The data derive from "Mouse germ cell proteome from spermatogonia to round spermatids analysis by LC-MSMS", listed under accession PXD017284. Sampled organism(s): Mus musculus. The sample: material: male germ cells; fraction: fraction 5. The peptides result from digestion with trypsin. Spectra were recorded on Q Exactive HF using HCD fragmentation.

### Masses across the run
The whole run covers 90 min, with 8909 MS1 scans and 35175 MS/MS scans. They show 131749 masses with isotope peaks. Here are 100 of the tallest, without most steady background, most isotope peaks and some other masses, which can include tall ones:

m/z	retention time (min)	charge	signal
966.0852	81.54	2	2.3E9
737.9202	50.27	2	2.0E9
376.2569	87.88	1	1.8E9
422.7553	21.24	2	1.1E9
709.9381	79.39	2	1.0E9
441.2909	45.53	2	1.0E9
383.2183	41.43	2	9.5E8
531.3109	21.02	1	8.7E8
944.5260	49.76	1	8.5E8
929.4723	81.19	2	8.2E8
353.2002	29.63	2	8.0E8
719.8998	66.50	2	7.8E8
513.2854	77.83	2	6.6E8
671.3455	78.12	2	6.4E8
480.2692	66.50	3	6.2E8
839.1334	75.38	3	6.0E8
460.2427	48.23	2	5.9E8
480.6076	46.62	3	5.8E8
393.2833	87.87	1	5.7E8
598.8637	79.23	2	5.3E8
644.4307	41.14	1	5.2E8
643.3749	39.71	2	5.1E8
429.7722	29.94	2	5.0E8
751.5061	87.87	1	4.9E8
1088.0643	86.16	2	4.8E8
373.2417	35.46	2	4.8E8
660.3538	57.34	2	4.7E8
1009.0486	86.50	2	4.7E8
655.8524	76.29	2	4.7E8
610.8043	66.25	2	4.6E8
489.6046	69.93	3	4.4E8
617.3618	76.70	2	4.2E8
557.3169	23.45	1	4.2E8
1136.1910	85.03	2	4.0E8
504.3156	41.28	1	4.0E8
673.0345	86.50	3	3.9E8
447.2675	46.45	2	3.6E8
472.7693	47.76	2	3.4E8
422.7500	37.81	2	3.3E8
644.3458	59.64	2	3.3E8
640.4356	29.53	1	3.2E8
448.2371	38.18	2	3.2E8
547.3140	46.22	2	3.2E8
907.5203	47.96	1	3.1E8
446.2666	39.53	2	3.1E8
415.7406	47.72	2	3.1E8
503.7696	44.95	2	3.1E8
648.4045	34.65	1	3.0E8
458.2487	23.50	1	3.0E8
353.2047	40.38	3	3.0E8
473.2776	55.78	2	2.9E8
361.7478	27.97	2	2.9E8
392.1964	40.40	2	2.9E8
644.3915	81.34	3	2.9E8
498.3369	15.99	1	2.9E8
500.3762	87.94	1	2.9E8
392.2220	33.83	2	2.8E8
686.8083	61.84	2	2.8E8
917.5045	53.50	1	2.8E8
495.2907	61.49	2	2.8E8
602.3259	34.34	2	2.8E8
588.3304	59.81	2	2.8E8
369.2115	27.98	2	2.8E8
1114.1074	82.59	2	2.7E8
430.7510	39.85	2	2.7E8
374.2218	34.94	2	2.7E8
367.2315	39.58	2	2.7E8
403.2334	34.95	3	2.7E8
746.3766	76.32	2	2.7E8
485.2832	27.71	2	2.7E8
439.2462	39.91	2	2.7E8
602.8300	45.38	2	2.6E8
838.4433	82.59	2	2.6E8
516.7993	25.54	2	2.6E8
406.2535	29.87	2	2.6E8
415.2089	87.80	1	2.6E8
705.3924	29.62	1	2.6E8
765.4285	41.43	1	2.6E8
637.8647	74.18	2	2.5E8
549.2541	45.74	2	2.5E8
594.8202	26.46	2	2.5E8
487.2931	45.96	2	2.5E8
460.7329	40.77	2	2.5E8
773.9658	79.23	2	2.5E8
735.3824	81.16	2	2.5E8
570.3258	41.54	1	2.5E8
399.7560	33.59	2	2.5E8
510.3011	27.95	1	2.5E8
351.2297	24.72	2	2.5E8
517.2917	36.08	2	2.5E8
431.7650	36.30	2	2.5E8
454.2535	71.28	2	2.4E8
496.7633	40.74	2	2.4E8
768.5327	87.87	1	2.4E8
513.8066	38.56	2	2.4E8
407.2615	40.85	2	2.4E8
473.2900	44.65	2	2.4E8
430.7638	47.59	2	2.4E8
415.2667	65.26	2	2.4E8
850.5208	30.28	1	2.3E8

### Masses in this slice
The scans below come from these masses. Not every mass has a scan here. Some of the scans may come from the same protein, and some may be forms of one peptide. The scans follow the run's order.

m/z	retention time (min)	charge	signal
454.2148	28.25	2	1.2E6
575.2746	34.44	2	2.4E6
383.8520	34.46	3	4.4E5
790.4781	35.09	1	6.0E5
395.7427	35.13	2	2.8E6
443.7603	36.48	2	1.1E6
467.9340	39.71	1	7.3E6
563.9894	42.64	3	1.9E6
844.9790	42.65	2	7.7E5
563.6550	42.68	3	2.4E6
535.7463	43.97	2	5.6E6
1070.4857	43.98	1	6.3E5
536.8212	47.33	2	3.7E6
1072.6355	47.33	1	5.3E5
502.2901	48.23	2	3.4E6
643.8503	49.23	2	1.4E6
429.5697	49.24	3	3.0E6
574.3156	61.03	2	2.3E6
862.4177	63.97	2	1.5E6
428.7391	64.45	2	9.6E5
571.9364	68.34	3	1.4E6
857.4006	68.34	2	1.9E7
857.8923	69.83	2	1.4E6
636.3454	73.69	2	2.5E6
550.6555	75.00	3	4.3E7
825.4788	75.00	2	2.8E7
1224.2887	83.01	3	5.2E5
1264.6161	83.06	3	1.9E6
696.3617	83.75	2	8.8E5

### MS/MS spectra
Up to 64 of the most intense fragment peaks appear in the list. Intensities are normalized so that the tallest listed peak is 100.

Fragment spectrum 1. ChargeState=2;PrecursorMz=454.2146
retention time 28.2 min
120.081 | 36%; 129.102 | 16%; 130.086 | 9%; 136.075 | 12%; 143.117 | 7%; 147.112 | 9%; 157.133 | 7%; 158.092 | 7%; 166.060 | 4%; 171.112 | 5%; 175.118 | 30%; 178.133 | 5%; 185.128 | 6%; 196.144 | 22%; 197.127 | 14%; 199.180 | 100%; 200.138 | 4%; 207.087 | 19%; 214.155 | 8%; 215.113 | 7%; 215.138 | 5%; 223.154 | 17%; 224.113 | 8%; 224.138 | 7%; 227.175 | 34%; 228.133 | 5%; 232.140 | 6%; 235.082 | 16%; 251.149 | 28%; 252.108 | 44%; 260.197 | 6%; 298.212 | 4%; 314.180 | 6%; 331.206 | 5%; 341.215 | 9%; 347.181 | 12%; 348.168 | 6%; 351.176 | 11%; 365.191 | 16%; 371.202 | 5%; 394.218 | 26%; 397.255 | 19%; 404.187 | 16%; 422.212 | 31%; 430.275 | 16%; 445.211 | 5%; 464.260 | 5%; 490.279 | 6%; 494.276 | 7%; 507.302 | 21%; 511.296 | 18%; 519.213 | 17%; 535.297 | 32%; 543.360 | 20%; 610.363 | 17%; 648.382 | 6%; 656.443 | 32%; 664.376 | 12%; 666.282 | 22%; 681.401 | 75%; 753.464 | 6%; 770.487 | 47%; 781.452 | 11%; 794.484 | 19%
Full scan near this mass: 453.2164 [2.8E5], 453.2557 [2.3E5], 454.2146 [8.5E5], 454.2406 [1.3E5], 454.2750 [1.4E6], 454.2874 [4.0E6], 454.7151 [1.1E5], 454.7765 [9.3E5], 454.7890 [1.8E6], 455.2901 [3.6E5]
Top candidate: QLFDNDR (75%); or something else (25%)
Identified fragments:
175.12  y1+
404.19  y3+
519.21  y4+
666.28  y5+
158.09  y1-NH3+
224.14  b2-H2O+
371.20  b3-H2O+
214.16  a2+
445.21  precursor-H2O++
120.08  Imm-F

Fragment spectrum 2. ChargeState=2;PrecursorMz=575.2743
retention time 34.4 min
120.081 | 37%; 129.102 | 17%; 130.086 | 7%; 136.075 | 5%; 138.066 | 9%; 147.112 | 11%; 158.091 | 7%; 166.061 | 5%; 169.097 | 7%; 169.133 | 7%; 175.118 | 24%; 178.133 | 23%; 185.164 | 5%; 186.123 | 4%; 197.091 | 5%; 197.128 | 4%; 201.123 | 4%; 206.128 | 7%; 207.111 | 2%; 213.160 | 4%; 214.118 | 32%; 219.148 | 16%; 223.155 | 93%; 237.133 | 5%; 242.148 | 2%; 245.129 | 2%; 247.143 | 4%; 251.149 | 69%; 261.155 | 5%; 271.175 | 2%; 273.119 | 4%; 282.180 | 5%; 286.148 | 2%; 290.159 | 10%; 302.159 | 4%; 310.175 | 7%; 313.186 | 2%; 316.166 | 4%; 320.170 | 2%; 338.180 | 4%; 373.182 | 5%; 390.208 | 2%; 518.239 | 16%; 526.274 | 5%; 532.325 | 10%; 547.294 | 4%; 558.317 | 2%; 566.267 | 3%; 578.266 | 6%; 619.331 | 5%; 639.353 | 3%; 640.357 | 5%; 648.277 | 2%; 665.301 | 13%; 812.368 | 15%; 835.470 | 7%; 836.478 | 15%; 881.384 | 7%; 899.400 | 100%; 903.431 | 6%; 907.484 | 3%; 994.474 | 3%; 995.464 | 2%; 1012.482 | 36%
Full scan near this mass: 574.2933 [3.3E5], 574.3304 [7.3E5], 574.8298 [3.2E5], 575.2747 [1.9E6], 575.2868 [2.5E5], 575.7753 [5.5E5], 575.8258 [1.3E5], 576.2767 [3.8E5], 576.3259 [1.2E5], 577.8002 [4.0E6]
Top candidate: HLSFSGMSGAR (99%)
Identified fragments:
175.12  y1+
390.21  y4+
578.27  y6+
665.30  y7+
812.37  y8+
899.40  y9+
1012.48  y10+
251.15  b2+
338.18  b3+
158.09  y1-NH3+
286.15  y3-NH3+
373.18  y4-NH3+
648.28  y7-NH3+
881.38  y9-H2O+
994.47  y10-H2O+
995.46  y10-NH3+
320.17  b3-H2O+
223.16  a2+
566.27  precursor-H2O++
201.12  int. LS
120.08  Imm-F
Likely co-fragmented peptide: VNVPVIGGHAGK, charge 2, m/z 574.33; its peaks: y1+ 147.11, b2+ 214.12, b3+ 313.19, y6+ 526.27, y7+ 639.35, y9+ 835.47

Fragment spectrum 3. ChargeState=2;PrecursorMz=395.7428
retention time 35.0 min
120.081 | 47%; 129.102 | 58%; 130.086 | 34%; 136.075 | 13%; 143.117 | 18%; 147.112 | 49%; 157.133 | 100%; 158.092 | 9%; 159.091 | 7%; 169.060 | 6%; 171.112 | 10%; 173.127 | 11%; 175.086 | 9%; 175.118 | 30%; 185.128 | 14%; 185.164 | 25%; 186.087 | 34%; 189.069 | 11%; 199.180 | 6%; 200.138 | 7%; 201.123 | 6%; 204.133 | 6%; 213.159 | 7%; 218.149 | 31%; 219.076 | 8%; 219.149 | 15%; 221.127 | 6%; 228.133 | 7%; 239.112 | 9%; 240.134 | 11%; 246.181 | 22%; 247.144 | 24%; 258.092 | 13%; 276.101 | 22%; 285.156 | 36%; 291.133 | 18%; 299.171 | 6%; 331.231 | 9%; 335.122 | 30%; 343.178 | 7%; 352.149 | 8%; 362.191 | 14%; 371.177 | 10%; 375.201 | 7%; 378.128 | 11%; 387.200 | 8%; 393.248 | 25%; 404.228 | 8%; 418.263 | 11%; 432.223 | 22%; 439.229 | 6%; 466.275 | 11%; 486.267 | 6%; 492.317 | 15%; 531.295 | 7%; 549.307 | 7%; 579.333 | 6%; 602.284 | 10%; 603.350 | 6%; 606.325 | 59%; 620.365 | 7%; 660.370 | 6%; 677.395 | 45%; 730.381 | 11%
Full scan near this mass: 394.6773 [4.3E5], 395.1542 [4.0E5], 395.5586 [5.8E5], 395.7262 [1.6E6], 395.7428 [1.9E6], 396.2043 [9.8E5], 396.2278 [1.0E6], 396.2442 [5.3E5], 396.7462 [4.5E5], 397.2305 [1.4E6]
Top candidate: LGQVFVK (98%)
Identified fragments:
147.11  y1+
246.18  y2+
393.25  y3+
492.32  y4+
677.40  y6+
171.11  b2+
299.17  b3+
129.10  y1-H2O+
130.09  y1-NH3+
603.35  y5-NH3+
660.37  y6-NH3+
143.12  a2+
285.16  int. GQV
375.20  int. QVF
432.22  int. GQVF
120.08  Imm-F

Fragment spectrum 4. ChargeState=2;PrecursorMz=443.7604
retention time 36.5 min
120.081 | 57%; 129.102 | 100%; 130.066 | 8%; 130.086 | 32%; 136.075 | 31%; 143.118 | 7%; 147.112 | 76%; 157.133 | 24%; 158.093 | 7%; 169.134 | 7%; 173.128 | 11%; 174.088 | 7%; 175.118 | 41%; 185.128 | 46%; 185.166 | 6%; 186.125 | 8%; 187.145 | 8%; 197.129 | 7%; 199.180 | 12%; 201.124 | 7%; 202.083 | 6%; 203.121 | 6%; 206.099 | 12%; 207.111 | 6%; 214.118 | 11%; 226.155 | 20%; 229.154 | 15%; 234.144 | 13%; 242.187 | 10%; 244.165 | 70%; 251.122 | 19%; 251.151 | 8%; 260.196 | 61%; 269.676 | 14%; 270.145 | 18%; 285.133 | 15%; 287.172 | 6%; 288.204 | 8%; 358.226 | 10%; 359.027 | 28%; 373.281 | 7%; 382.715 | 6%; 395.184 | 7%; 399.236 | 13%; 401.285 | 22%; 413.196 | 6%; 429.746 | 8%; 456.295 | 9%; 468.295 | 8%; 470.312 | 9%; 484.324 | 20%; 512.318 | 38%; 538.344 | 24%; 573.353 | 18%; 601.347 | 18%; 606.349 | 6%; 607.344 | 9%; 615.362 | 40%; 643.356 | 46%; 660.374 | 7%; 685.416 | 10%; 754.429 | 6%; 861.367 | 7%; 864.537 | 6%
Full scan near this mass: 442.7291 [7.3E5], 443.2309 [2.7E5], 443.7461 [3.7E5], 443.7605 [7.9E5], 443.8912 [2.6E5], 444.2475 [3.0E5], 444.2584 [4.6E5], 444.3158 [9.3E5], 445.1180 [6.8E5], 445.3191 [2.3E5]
Top candidate: KILQC(cam)PK (30%); or something else (70%)
Identified fragments:
147.11  y1+
244.17  y2+
242.19  b2+
643.36  b5+
129.10  y1-H2O+
130.09  y1-NH3+
226.16  y2-H2O+
615.36  a5+

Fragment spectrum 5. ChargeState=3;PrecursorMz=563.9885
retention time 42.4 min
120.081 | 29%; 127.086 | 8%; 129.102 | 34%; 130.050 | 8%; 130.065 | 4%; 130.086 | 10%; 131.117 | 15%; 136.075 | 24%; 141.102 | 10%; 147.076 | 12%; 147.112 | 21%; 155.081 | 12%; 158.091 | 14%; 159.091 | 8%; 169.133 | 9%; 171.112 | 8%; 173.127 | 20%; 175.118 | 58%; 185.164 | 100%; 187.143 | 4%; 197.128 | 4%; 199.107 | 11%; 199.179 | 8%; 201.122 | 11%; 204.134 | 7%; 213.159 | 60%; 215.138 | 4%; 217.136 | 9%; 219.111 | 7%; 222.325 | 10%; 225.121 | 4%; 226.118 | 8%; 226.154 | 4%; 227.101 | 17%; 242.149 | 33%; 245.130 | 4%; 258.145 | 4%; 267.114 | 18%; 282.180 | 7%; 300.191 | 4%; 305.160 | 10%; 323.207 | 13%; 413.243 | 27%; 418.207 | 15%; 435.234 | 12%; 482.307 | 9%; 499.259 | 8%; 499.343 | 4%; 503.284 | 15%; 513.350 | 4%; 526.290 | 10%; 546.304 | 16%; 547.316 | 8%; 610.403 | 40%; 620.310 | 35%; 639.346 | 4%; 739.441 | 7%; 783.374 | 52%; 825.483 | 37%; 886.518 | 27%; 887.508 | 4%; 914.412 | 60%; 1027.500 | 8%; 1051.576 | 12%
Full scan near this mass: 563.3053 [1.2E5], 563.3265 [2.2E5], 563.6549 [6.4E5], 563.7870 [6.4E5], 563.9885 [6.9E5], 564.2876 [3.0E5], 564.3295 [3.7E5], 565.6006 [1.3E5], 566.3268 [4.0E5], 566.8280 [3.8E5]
Top candidate: VLSLGPAPEPPKPATSK with an M+1 precursor (80%); or something else (20%)
Identified fragments:
147.11  y1+
503.28  y5+
825.48  y8+
413.24  y8++
1051.58  y10+
526.29  y10++
213.16  b2+
300.19  b3+
129.10  y1-H2O+
130.09  y1-NH3+
282.18  b3-H2O+
185.16  a2+
226.12  int. GPA
258.15  int. SLG
323.21  int. PPK

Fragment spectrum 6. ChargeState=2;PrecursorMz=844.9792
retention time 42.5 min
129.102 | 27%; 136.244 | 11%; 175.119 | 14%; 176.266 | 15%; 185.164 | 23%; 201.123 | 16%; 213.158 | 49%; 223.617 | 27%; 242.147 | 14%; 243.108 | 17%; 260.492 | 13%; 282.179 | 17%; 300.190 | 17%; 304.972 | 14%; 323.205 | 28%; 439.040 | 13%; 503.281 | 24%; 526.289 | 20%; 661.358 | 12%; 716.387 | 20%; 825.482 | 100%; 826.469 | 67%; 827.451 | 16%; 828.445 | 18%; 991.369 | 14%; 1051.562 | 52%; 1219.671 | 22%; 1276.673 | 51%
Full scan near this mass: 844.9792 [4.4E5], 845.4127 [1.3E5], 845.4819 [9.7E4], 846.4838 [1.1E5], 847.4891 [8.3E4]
Top candidate: VLSLGPAPEPPKPATSK (90%)
Identified fragments:
503.28  y5+
825.48  y8+
1051.56  y10+
526.29  y10++
1219.67  y12+
1276.67  y13+
213.16  b2+
300.19  b3+
129.10  y1-H2O+
282.18  b3-H2O+
185.16  a2+
201.12  int. LS
323.21  int. PPK

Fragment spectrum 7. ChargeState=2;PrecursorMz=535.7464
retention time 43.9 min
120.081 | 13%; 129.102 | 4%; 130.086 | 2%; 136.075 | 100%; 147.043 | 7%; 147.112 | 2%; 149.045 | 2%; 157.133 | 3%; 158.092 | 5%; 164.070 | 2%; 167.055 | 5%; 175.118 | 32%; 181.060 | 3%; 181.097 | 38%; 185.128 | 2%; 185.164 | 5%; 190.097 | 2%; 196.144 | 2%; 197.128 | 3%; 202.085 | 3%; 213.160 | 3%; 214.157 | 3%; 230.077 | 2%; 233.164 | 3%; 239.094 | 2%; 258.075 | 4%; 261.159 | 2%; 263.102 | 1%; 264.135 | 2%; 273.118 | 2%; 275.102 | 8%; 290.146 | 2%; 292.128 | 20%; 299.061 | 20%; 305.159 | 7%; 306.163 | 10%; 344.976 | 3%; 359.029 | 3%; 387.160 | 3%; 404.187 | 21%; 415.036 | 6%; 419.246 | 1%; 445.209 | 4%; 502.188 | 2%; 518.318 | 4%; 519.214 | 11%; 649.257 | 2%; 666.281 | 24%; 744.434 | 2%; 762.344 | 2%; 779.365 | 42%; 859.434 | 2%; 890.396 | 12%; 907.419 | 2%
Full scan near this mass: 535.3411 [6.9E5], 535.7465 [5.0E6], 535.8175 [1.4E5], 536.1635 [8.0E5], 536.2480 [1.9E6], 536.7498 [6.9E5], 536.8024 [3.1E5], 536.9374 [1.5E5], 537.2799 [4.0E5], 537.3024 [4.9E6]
Top candidate: YQLFDNDR (99%)
Identified fragments:
175.12  y1+
290.15  y2+
404.19  y3+
519.21  y4+
666.28  y5+
779.37  y6+
907.42  y7+
292.13  b2+
158.09  y1-NH3+
273.12  y2-NH3+
387.16  y3-NH3+
502.19  y4-NH3+
649.26  y5-NH3+
762.34  y6-NH3+
890.40  y7-NH3+
445.21  y7-H2O++
275.10  b2-NH3+
264.14  a2+
230.08  int. DN
233.16  int. LF-CO
261.16  int. LF
263.10  int. FD
120.08  Imm-F
136.08  Imm-Y

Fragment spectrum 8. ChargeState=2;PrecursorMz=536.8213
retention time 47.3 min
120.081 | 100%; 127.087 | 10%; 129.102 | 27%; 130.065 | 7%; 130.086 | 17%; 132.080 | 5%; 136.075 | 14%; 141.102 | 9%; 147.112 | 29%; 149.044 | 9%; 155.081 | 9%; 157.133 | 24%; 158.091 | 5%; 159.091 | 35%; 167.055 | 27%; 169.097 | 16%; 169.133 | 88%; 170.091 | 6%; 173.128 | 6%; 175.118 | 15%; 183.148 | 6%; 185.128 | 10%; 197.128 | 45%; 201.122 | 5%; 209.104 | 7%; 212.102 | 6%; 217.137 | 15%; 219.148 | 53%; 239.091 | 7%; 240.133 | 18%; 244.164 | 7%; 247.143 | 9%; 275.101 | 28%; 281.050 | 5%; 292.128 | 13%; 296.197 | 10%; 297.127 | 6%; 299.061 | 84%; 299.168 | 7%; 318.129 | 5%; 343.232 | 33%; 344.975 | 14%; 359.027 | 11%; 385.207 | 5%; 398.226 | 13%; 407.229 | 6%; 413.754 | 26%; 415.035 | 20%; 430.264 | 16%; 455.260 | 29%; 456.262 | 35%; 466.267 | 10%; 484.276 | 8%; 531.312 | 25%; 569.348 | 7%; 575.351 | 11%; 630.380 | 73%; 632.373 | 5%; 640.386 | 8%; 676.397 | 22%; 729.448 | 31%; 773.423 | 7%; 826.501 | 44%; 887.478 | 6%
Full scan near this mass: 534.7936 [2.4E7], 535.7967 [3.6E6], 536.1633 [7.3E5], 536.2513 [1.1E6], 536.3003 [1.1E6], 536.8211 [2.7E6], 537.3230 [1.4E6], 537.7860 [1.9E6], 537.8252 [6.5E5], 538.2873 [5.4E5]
Top candidate: FVPVVTSPVK (99%)
Identified fragments:
147.11  y1+
343.23  y3+
430.26  y4+
531.31  y5+
630.38  y6+
729.45  y7+
826.50  y8+
413.75  y8++
247.14  b2+
129.10  y1-H2O+
130.09  y1-NH3+
219.15  a2+
296.20  int. VPV
385.21  int. VTSP
484.28  int. PVVTS
120.08  Imm-F

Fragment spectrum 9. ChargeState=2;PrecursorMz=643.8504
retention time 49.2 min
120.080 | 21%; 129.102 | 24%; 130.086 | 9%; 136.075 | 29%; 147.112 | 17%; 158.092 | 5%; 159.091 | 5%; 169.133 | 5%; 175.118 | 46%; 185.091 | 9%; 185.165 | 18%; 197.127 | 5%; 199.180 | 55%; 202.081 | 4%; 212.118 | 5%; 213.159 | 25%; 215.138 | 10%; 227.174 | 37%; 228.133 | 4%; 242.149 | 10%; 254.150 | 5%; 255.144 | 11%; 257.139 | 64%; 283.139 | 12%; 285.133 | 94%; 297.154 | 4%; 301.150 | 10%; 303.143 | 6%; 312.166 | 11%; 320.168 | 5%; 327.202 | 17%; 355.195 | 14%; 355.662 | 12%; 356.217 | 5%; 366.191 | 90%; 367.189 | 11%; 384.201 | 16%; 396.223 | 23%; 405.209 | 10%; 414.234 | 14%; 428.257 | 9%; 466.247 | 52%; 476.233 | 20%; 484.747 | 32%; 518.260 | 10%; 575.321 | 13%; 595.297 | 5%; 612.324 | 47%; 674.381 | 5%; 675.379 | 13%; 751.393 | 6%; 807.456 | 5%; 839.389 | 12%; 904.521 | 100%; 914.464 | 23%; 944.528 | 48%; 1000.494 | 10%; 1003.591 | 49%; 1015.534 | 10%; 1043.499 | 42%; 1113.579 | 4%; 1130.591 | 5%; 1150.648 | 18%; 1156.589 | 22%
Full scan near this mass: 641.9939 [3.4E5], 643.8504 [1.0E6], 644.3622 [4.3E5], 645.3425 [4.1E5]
Top candidate: ILEYRPWGPR (99%)
Identified fragments:
175.12  y1+
612.32  y5+
466.25  y7++
227.17  b2+
356.22  b3+
675.38  b5+
1015.53  b8+
158.09  y1-NH3+
255.14  y2-NH3+
312.17  y3-NH3+
595.30  y5-NH3+
751.39  y6-NH3+
914.46  y7-NH3+
1043.50  y8-NH3+
1156.59  y9-NH3+
199.18  a2+
136.08  Imm-Y
159.09  Imm-W

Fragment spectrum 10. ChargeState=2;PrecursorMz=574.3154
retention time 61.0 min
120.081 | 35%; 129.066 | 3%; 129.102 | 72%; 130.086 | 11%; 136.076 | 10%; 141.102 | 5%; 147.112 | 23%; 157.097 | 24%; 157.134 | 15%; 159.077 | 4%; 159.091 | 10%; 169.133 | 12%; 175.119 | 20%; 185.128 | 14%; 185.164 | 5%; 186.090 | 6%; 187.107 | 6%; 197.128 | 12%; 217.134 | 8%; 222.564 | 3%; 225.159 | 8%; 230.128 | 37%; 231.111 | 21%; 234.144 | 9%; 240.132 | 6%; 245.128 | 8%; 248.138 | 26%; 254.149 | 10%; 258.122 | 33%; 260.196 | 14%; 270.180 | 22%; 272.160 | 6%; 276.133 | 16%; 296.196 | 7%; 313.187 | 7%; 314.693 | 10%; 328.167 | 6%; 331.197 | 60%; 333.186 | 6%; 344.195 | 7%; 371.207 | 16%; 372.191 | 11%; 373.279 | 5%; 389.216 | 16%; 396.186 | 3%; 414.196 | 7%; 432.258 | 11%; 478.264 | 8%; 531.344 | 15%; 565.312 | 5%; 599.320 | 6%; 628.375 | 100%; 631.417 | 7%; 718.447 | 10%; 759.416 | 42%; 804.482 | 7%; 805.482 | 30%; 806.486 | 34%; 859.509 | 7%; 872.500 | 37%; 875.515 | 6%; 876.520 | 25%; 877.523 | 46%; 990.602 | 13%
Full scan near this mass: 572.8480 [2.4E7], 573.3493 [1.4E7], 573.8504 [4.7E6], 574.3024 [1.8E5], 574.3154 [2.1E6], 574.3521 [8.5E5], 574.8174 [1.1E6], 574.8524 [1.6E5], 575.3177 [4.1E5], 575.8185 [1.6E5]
Top candidate: QFIMPVVSAR (99%)
Identified fragments:
175.12  y1+
333.19  y3+
432.26  y4+
628.38  y6+
314.69  y6++
759.42  y7+
872.50  y8+
276.13  b2+
389.22  b3+
258.12  b2-H2O+
371.21  b3-H2O+
372.19  b3-NH3+
248.14  a2+
565.31  precursor-H2O++
296.20  int. PVV
328.17  int. MPV
120.08  Imm-F
Likely co-fragmented peptide: GVIASSVGTILK, charge 2, m/z 572.85; its peaks: y1+ 147.11, b2+ 157.10, y2+ 260.20, b3+ 270.18, y3+ 373.28, y5+ 531.34, y8+ 804.48, y9+ 875.52

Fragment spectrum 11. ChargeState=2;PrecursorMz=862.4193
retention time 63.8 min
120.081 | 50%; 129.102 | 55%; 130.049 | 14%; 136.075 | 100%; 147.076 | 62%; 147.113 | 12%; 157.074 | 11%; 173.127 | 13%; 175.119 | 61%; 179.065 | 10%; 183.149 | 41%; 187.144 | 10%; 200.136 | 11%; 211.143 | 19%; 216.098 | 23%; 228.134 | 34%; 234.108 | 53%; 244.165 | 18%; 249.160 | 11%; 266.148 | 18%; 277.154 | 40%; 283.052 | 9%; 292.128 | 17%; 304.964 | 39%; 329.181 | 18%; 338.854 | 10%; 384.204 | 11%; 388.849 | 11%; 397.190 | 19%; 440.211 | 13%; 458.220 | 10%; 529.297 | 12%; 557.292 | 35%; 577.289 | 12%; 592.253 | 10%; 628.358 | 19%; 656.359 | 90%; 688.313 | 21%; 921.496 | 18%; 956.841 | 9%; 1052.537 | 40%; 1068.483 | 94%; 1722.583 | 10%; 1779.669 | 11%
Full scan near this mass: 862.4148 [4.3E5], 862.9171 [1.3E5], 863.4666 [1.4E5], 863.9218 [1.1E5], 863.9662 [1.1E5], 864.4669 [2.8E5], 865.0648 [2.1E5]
Top candidate: KAEEVVPPAMYQFSQ (99%)
Identified fragments:
147.08  y1+
234.11  y2+
1068.48  y9+
200.14  b2+
329.18  b3+
458.22  b4+
557.29  b5+
656.36  b6+
921.50  b9+
1052.54  b10+
130.05  y1-NH3+
216.10  y2-H2O+
440.21  b4-H2O+
529.30  a5+
266.15  int. PPA
292.13  int. YQ
397.19  int. PPAM
688.31  int. PPAMYQ
120.08  Imm-F
136.08  Imm-Y

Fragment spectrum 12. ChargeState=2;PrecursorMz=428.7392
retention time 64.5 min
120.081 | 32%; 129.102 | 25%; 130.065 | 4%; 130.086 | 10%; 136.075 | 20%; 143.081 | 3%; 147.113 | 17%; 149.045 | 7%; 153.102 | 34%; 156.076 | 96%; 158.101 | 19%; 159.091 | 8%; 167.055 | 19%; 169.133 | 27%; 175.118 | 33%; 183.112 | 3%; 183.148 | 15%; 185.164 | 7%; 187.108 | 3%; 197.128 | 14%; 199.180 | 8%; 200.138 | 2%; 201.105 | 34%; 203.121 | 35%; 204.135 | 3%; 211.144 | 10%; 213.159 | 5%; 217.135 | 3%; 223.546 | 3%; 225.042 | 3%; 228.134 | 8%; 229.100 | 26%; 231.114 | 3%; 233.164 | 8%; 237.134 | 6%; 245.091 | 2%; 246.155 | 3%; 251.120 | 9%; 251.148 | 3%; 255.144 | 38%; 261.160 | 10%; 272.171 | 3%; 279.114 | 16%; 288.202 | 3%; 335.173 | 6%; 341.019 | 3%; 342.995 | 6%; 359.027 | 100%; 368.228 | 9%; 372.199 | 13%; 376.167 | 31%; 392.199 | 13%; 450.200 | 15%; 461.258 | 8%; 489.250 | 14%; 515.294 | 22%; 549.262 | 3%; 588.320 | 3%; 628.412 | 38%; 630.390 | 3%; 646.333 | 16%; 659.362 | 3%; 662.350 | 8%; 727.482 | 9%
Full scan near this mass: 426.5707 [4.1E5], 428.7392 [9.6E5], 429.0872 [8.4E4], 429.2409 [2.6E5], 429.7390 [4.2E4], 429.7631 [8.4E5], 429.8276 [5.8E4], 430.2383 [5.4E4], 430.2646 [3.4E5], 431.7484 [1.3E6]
Top candidate: IPMFIVH (99%)
Identified fragments:
156.08  y1+
255.14  y2+
368.23  y3+
515.29  y4+
646.33  y5+
372.20  y6++
211.14  b2+
489.25  b4+
237.13  y2-H2O+
183.15  a2+
461.26  a4+
376.17  int. PMF
392.20  int. MFI
588.32  int. PMFIV
120.08  Imm-F

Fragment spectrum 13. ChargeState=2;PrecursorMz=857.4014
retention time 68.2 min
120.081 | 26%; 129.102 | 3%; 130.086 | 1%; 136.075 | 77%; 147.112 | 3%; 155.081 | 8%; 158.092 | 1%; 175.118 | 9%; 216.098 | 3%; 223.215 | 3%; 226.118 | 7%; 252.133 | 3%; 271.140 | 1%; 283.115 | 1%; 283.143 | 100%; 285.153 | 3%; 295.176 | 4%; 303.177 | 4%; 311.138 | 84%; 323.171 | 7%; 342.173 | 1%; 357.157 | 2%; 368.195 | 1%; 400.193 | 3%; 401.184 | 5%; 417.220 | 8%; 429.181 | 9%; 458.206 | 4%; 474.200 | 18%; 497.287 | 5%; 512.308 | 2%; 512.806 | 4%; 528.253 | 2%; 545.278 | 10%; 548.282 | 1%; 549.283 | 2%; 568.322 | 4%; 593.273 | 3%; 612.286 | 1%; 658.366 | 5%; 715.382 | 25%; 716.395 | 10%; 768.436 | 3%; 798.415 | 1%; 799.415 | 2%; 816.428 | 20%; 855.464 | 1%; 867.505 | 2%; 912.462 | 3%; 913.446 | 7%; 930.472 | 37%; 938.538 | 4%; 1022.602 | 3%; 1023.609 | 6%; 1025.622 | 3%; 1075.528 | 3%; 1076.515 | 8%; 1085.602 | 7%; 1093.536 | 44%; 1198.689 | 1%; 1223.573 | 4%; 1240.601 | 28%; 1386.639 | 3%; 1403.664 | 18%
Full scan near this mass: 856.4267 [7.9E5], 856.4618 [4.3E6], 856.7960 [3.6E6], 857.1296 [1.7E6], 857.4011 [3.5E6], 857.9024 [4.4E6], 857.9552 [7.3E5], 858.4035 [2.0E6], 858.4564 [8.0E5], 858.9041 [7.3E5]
Top candidate: YFYFYNTGLQNQR (99%)
Identified fragments:
175.12  y1+
303.18  y2+
417.22  y3+
545.28  y4+
658.37  y5+
715.38  y6+
816.43  y7+
930.47  y8+
1093.54  y9+
1240.60  y10+
1403.66  y11+
311.14  b2+
474.20  b3+
158.09  y1-NH3+
400.19  y3-NH3+
528.25  y4-NH3+
798.42  y7-H2O+
912.46  y8-H2O+
913.45  y8-NH3+
1075.53  y9-H2O+
1076.52  y9-NH3+
1223.57  y10-NH3+
612.29  y10-NH3++
1386.64  y11-NH3+
283.14  a2+
216.10  int. NT
458.21  int. FYF
120.08  Imm-F
136.08  Imm-Y

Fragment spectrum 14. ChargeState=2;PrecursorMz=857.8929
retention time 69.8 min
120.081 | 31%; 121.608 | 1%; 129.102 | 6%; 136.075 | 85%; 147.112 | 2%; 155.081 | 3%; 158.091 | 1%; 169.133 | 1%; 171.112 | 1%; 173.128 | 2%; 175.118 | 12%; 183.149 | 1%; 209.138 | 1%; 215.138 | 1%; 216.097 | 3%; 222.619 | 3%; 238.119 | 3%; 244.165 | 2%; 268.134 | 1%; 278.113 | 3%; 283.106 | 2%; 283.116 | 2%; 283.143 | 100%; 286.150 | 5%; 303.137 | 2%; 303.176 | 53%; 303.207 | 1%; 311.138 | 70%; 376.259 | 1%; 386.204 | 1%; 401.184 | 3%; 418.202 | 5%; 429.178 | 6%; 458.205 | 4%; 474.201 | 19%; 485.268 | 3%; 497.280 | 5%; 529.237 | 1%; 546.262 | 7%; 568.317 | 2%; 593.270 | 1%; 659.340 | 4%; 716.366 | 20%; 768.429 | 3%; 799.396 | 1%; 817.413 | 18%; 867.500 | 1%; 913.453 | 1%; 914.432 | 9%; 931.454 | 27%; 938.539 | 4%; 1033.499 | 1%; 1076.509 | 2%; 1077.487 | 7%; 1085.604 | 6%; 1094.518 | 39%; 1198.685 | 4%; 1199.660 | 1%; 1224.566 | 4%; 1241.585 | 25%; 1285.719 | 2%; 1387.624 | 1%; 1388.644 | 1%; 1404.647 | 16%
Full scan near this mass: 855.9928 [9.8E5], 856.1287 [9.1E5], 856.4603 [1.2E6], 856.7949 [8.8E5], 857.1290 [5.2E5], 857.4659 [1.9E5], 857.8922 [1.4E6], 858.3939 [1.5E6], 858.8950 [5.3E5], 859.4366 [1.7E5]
Compared with scan 13, the neutral mass is about 0.98 Da heavier. The peaks in common include that scan's b2+, b3+, y1+ and y2+. Moved by the same mass: that scan's y3+ to 418.20, y4+ to 546.26, y5+ to 659.34, y6+ to 716.37, y7+ to 817.41.
Top candidate: YFYFYNTGLQN(deam)QR (99%)
Identified fragments:
175.12  y1+
303.18  y2+
418.20  y3+
546.26  y4+
659.34  y5+
716.37  y6+
817.41  y7+
931.45  y8+
1094.52  y9+
1241.59  y10+
1404.65  y11+
311.14  b2+
474.20  b3+
158.09  y1-NH3+
286.15  y2-NH3+
529.24  y4-NH3+
799.40  y7-H2O+
913.45  y8-H2O+
914.43  y8-NH3+
1076.51  y9-H2O+
1077.49  y9-NH3+
1224.57  y10-NH3+
1387.62  y11-NH3+
283.14  a2+
171.11  int. GL
216.10  int. NT
278.11  int. YN
386.20  int. NTGL
458.21  int. FYF
120.08  Imm-F
136.08  Imm-Y

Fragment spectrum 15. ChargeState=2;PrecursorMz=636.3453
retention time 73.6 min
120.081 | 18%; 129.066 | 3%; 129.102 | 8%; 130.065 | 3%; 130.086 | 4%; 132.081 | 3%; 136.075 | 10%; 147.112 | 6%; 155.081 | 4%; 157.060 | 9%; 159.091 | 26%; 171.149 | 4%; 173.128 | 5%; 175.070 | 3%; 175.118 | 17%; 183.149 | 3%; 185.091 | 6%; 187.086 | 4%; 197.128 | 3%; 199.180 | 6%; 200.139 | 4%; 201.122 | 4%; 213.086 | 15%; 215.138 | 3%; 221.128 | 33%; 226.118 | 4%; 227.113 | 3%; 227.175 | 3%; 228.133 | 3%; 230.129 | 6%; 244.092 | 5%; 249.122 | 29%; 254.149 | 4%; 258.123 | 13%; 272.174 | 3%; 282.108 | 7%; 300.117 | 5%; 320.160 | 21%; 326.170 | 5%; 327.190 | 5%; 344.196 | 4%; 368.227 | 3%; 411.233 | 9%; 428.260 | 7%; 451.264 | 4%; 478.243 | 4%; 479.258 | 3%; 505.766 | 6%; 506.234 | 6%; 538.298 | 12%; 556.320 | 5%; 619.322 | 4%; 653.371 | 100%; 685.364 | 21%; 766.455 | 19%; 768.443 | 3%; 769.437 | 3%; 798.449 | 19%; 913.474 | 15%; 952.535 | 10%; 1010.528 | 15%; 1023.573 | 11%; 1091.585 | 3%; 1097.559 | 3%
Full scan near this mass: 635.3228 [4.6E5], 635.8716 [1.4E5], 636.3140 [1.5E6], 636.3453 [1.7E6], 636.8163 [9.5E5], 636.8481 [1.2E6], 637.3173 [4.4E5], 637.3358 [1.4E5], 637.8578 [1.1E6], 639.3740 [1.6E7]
Top candidate: TFAWLPGAPGVR (99%)
Identified fragments:
175.12  y1+
428.26  y4+
556.32  y6+
653.37  y7+
327.19  y7++
766.46  y8+
952.54  y9+
1023.57  y10+
249.12  b2+
320.16  b3+
506.23  b4+
619.32  b5+
411.23  y4-NH3+
221.13  a2+
478.24  a4+
129.07  int. GA
155.08  int. PG
226.12  int. PGA
230.13  int. AW-CO
254.15  int. PGV
258.12  int. AW
479.26  int. PGAPGV
120.08  Imm-F
159.09  Imm-W

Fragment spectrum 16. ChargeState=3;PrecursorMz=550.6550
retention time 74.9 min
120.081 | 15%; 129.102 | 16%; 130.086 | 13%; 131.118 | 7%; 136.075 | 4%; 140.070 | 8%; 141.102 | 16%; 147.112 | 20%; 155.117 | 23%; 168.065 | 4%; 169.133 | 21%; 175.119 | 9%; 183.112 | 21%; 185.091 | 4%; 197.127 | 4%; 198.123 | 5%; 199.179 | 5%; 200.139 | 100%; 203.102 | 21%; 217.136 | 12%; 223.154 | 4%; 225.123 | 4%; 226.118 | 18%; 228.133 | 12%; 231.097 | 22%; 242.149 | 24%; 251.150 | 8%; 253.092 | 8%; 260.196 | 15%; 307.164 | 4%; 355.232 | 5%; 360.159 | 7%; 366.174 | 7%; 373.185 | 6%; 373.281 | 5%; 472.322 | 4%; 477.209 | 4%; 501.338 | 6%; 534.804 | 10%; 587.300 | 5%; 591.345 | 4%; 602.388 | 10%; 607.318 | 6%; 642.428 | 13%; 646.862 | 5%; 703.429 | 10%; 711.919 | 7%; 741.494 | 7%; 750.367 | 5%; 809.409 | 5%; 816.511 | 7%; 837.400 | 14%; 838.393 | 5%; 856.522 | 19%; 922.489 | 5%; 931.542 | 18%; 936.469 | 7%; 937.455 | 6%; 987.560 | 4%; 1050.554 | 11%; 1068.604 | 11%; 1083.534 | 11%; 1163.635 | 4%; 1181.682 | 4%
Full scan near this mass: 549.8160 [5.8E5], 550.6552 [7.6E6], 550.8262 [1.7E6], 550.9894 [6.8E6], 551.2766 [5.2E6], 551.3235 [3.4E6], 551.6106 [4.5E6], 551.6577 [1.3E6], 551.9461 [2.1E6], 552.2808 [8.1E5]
Top candidate: NILQLHDLTTGALLK (99%)
Identified fragments:
147.11  y1+
260.20  y2+
373.28  y3+
501.34  y5+
602.39  y6+
703.43  y7+
816.51  y8+
931.54  y9+
1068.60  y10+
534.80  y10++
1181.68  y11+
591.35  y11++
711.92  y13++
228.13  b2+
129.10  y1-H2O+
130.09  y1-NH3+
646.86  y12-NH3++
200.14  a2+
242.15  int. GAL
355.23  int. ILQ
366.17  int. LHD
Likely co-fragmented peptide: TELPQFVSYFQHR, charge 3, m/z 551.28; its peaks: y1+ 175.12, b2+ 231.10, y4+ 587.30, y5+ 750.37, y6+ 837.40, y7+ 936.47, y8+ 1083.53

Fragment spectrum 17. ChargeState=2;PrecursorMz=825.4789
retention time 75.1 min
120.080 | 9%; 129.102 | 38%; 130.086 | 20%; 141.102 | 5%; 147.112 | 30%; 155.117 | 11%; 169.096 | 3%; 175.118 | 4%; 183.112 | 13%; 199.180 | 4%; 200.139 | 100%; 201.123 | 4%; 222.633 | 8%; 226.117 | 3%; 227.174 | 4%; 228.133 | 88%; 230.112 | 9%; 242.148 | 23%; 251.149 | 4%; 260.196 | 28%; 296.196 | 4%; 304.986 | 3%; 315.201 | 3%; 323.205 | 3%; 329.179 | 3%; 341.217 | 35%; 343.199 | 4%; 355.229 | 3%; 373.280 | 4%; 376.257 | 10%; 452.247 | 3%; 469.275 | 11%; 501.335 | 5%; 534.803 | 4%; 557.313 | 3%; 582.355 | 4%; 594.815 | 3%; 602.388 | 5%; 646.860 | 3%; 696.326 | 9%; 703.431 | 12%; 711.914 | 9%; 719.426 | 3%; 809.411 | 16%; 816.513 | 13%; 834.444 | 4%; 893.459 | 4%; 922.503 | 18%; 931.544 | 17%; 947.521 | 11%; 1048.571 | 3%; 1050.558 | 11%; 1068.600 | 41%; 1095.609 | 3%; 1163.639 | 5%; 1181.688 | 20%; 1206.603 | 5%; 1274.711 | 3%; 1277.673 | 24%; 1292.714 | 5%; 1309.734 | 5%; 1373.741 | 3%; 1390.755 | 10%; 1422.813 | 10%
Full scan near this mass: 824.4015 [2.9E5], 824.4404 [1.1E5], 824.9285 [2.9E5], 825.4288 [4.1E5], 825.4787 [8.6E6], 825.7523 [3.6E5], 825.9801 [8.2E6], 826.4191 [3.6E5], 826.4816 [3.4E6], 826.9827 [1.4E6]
The same neutral mass as scan 16, in a different charge state and at about the same time. Shared peaks include that scan's y6+, y7+, y8+, y9+, y10+, y10++, y11+ and y13++.
Top candidate: NILQLHDLTTGALLK (99%)
Identified fragments:
147.11  y1+
260.20  y2+
373.28  y3+
501.34  y5+
602.39  y6+
703.43  y7+
816.51  y8+
931.54  y9+
1068.60  y10+
534.80  y10++
1181.69  y11+
1309.73  y12+
1422.81  y13+
711.91  y13++
228.13  b2+
341.22  b3+
469.28  b4+
582.36  b5+
719.43  b6+
834.44  b7+
947.52  b8+
1048.57  b9+
1277.67  b12+
1390.76  b13+
129.10  y1-H2O+
130.09  y1-NH3+
1292.71  y12-NH3+
646.86  y12-NH3++
323.21  b3-H2O+
452.25  b4-NH3+
594.82  b11-H2O++
1373.74  b13-NH3+
200.14  a2+
199.18  int. IL-CO
227.17  int. IL
230.11  int. TGA
242.15  int. LQ
251.15  int. LH
343.20  int. TGAL
355.23  int. ILQ

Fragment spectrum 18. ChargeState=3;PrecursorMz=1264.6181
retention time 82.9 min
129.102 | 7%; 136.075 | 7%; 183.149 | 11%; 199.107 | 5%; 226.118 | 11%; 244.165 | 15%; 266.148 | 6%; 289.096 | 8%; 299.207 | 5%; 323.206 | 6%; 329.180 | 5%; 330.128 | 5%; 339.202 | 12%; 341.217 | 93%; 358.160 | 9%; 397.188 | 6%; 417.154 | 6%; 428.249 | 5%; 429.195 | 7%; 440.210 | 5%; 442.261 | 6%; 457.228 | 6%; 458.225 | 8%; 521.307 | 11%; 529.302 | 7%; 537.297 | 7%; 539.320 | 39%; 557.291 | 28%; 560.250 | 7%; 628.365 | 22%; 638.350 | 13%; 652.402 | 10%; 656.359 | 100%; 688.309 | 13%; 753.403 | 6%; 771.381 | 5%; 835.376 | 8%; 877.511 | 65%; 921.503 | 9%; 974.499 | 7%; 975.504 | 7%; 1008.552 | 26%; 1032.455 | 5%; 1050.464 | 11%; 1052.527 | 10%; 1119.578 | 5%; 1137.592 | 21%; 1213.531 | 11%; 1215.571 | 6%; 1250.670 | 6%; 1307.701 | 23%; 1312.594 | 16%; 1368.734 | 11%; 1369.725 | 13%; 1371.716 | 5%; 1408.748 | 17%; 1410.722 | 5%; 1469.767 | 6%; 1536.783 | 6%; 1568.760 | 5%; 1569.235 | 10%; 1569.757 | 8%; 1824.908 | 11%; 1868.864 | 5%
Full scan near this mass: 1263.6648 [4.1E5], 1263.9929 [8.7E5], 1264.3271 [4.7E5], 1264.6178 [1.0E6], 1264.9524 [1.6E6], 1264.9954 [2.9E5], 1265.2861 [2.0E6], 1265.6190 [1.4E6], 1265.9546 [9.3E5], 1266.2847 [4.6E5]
Relative to scan 11, this peptide measures about 2068.01 Da heavier. Shared peaks include that scan's b3+, b4+, b5+, b6+, b9+ and b10+.
Top candidate: KAEEVVPPAMYQFSQYVC(cam)QQTGLEMPQLPTPPK (99%)
Identified fragments:
244.17  y2+
341.22  y3+
442.26  y4+
539.32  y5+
652.40  y6+
877.51  y8+
1008.55  y9+
1137.59  y10+
1250.67  y11+
1307.70  y12+
1408.75  y13+
1536.78  y14+
1824.91  y16+
1568.76  y27++
329.18  b3+
458.23  b4+
557.29  b5+
656.36  b6+
753.40  b7+
921.50  b9+
1052.53  b10+
1868.86  b16+
129.10  y1-H2O+
323.21  y3-H2O+
521.31  y5-H2O+
1119.58  y10-H2O+
440.21  b4-H2O+
638.35  b6-H2O+
628.37  a6+
199.11  int. PT
226.12  int. PQ
266.15  int. PPA
289.10  int. C(cam)Q
330.13  int. AEE
339.20  int. PQL
358.16  int. EEV
397.19  int. PPAM
417.15  int. C(cam)QQ
429.20  int. AEEV
457.23  int. EEVV
560.25  int. PPAMY
688.31  int. PPAMYQ
136.08  Imm-Y
Likely co-fragmented peptide: AMQAAGQIPATALLPTMTPDGLAVTPTPVPVVGSQMTR, charge 3, m/z 1263.66; its peaks: b8+ 771.38, y9+ 974.50, y13+ 1368.73, y14+ 1469.77

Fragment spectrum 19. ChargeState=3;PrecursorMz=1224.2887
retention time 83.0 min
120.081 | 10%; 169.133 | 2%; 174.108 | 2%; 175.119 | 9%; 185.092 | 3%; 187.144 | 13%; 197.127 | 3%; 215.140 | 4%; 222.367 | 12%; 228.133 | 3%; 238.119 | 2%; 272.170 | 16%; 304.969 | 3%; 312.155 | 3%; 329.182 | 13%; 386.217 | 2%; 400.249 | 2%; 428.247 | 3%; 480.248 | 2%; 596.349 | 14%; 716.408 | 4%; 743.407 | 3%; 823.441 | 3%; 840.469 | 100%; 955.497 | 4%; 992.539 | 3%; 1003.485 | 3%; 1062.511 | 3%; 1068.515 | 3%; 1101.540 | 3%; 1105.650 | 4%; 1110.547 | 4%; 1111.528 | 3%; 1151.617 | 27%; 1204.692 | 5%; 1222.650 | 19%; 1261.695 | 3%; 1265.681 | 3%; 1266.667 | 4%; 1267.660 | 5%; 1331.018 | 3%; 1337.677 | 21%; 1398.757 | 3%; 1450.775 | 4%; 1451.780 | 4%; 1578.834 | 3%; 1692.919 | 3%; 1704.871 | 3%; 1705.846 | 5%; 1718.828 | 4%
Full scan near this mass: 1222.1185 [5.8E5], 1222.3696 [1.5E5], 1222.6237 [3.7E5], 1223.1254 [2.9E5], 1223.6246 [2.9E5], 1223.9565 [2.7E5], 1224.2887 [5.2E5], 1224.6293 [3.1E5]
Top candidate: TLNVNSLLHIVGHGDFQMNQIDAPVDPFPLNPR with an M+2 precursor (95%)
Identified fragments:
175.12  y1+
272.17  y2+
386.22  y3+
596.35  y5+
743.41  y6+
840.47  y7+
955.50  y8+
1151.62  y10+
1222.65  y11+
1337.68  y12+
1450.78  y13+
1578.83  y14+
215.14  b2+
329.18  b3+
428.25  b4+
992.54  b9+
1105.65  b10+
1204.69  b11+
1398.76  b13+
823.44  y7-NH3+
197.13  b2-H2O+
312.16  b3-NH3+
1101.54  b20-NH3++
187.14  a2+
228.13  int. LN
120.08  Imm-F
1451.78  y13+ 13C

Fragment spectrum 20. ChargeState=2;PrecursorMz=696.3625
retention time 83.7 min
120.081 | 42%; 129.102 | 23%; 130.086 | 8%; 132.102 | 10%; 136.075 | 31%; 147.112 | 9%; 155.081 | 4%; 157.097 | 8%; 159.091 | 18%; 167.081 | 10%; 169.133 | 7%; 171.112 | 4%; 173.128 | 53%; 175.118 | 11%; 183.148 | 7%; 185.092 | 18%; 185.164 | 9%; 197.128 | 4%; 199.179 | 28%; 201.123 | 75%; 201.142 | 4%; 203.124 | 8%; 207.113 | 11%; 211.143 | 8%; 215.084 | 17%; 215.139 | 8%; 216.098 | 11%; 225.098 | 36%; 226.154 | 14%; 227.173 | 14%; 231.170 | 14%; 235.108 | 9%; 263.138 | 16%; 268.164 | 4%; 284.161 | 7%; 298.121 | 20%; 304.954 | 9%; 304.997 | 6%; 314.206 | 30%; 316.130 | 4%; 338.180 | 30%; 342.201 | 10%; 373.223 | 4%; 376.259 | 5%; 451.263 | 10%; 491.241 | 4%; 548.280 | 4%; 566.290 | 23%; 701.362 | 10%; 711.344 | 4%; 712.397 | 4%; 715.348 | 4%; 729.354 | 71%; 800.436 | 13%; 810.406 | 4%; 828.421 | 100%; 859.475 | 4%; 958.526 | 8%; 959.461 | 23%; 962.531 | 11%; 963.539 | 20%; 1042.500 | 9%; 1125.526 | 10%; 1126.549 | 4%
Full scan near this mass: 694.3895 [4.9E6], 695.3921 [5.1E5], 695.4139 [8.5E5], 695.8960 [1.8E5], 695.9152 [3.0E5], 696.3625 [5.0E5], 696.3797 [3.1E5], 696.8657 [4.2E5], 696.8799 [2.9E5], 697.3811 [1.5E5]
Top candidate: SHLLDYVMTTVL (99%)
Identified fragments:
132.10  y1+
231.17  y2+
225.10  b2+
338.18  b3+
451.26  b4+
566.29  b5+
729.35  b6+
828.42  b7+
959.46  b8+
314.21  y3-H2O+
548.28  b5-H2O+
711.34  b6-H2O+
810.41  b7-H2O+
1042.50  b9-H2O+
701.36  a6+
342.20  int. LLD
136.08  Imm-Y

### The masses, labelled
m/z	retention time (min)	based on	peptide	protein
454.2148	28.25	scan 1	QLFDNDR (uncertain)	Nutf2, if the peptide is right
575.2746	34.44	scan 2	HLSFSGMSGAR	Kmt2b
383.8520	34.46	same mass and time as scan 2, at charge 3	HLSFSGMSGAR	Kmt2b
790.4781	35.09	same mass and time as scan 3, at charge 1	LGQVFVK	Kmt2b
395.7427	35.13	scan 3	LGQVFVK	Kmt2b
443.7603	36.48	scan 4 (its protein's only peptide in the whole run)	KILQC(cam)PK (only a guess)	Zbtb41, if the peptide is right (rests on one peptide)
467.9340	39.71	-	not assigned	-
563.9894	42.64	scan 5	VLSLGPAPEPPKPATSK with an M+1 precursor (uncertain)	Kmt2b, if the peptide is right
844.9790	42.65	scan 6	VLSLGPAPEPPKPATSK	Kmt2b
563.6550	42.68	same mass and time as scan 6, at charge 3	VLSLGPAPEPPKPATSK	Kmt2b
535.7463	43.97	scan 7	YQLFDNDR	Nutf2
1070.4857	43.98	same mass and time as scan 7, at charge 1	YQLFDNDR	Nutf2
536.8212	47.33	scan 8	FVPVVTSPVK	Kmt2b
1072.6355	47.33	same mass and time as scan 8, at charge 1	FVPVVTSPVK	Kmt2b
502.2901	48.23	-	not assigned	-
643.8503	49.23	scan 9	ILEYRPWGPR	Kmt2b
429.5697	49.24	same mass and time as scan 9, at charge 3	ILEYRPWGPR	Kmt2b
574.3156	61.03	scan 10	QFIMPVVSAR	Kmt2b
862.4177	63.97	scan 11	KAEEVVPPAMYQFSQ	Micos13
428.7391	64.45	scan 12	IPMFIVH	Prep
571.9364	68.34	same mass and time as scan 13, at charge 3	YFYFYNTGLQNQR	Prep
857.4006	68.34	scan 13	YFYFYNTGLQNQR	Prep
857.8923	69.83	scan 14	YFYFYNTGLQN(deam)QR	Prep
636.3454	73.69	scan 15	TFAWLPGAPGVR	Kmt2b
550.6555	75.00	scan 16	NILQLHDLTTGALLK	Prep
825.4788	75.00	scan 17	NILQLHDLTTGALLK	Prep
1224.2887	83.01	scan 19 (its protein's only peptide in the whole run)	TLNVNSLLHIVGHGDFQMNQIDAPVDPFPLNPR with an M+2 precursor	Tsr1 (rests on one peptide)
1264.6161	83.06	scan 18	KAEEVVPPAMYQFSQYVC(cam)QQTGLEMPQLPTPPK	Micos13
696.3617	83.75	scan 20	SHLLDYVMTTVL	Trip13

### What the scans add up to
- Scans 2, 3, 6, 8, 9, 10 and 15: 7 peptides of Histone-lysine N-methyltransferase 2B (Kmt2b, O08550). These scans cover residues 536-545, 714-723, 1786-1795, 2158-2186, 2193-2199 and 2451-2461 of its 2713 residues. Scan 5 may belong here too.
- Scans 11 and 18: 2 peptides of MICOS complex subunit MIC13 (Micos13, Q8R404). These scans cover residues 43-75 of its 119 residues.
- Scans 12, 13, 14, 16 and 17: 3 peptides of Prolyl endopeptidase (Prep, Q9QUR6). These scans cover residues 86-98, 359-373 and 450-456 of its 710 residues.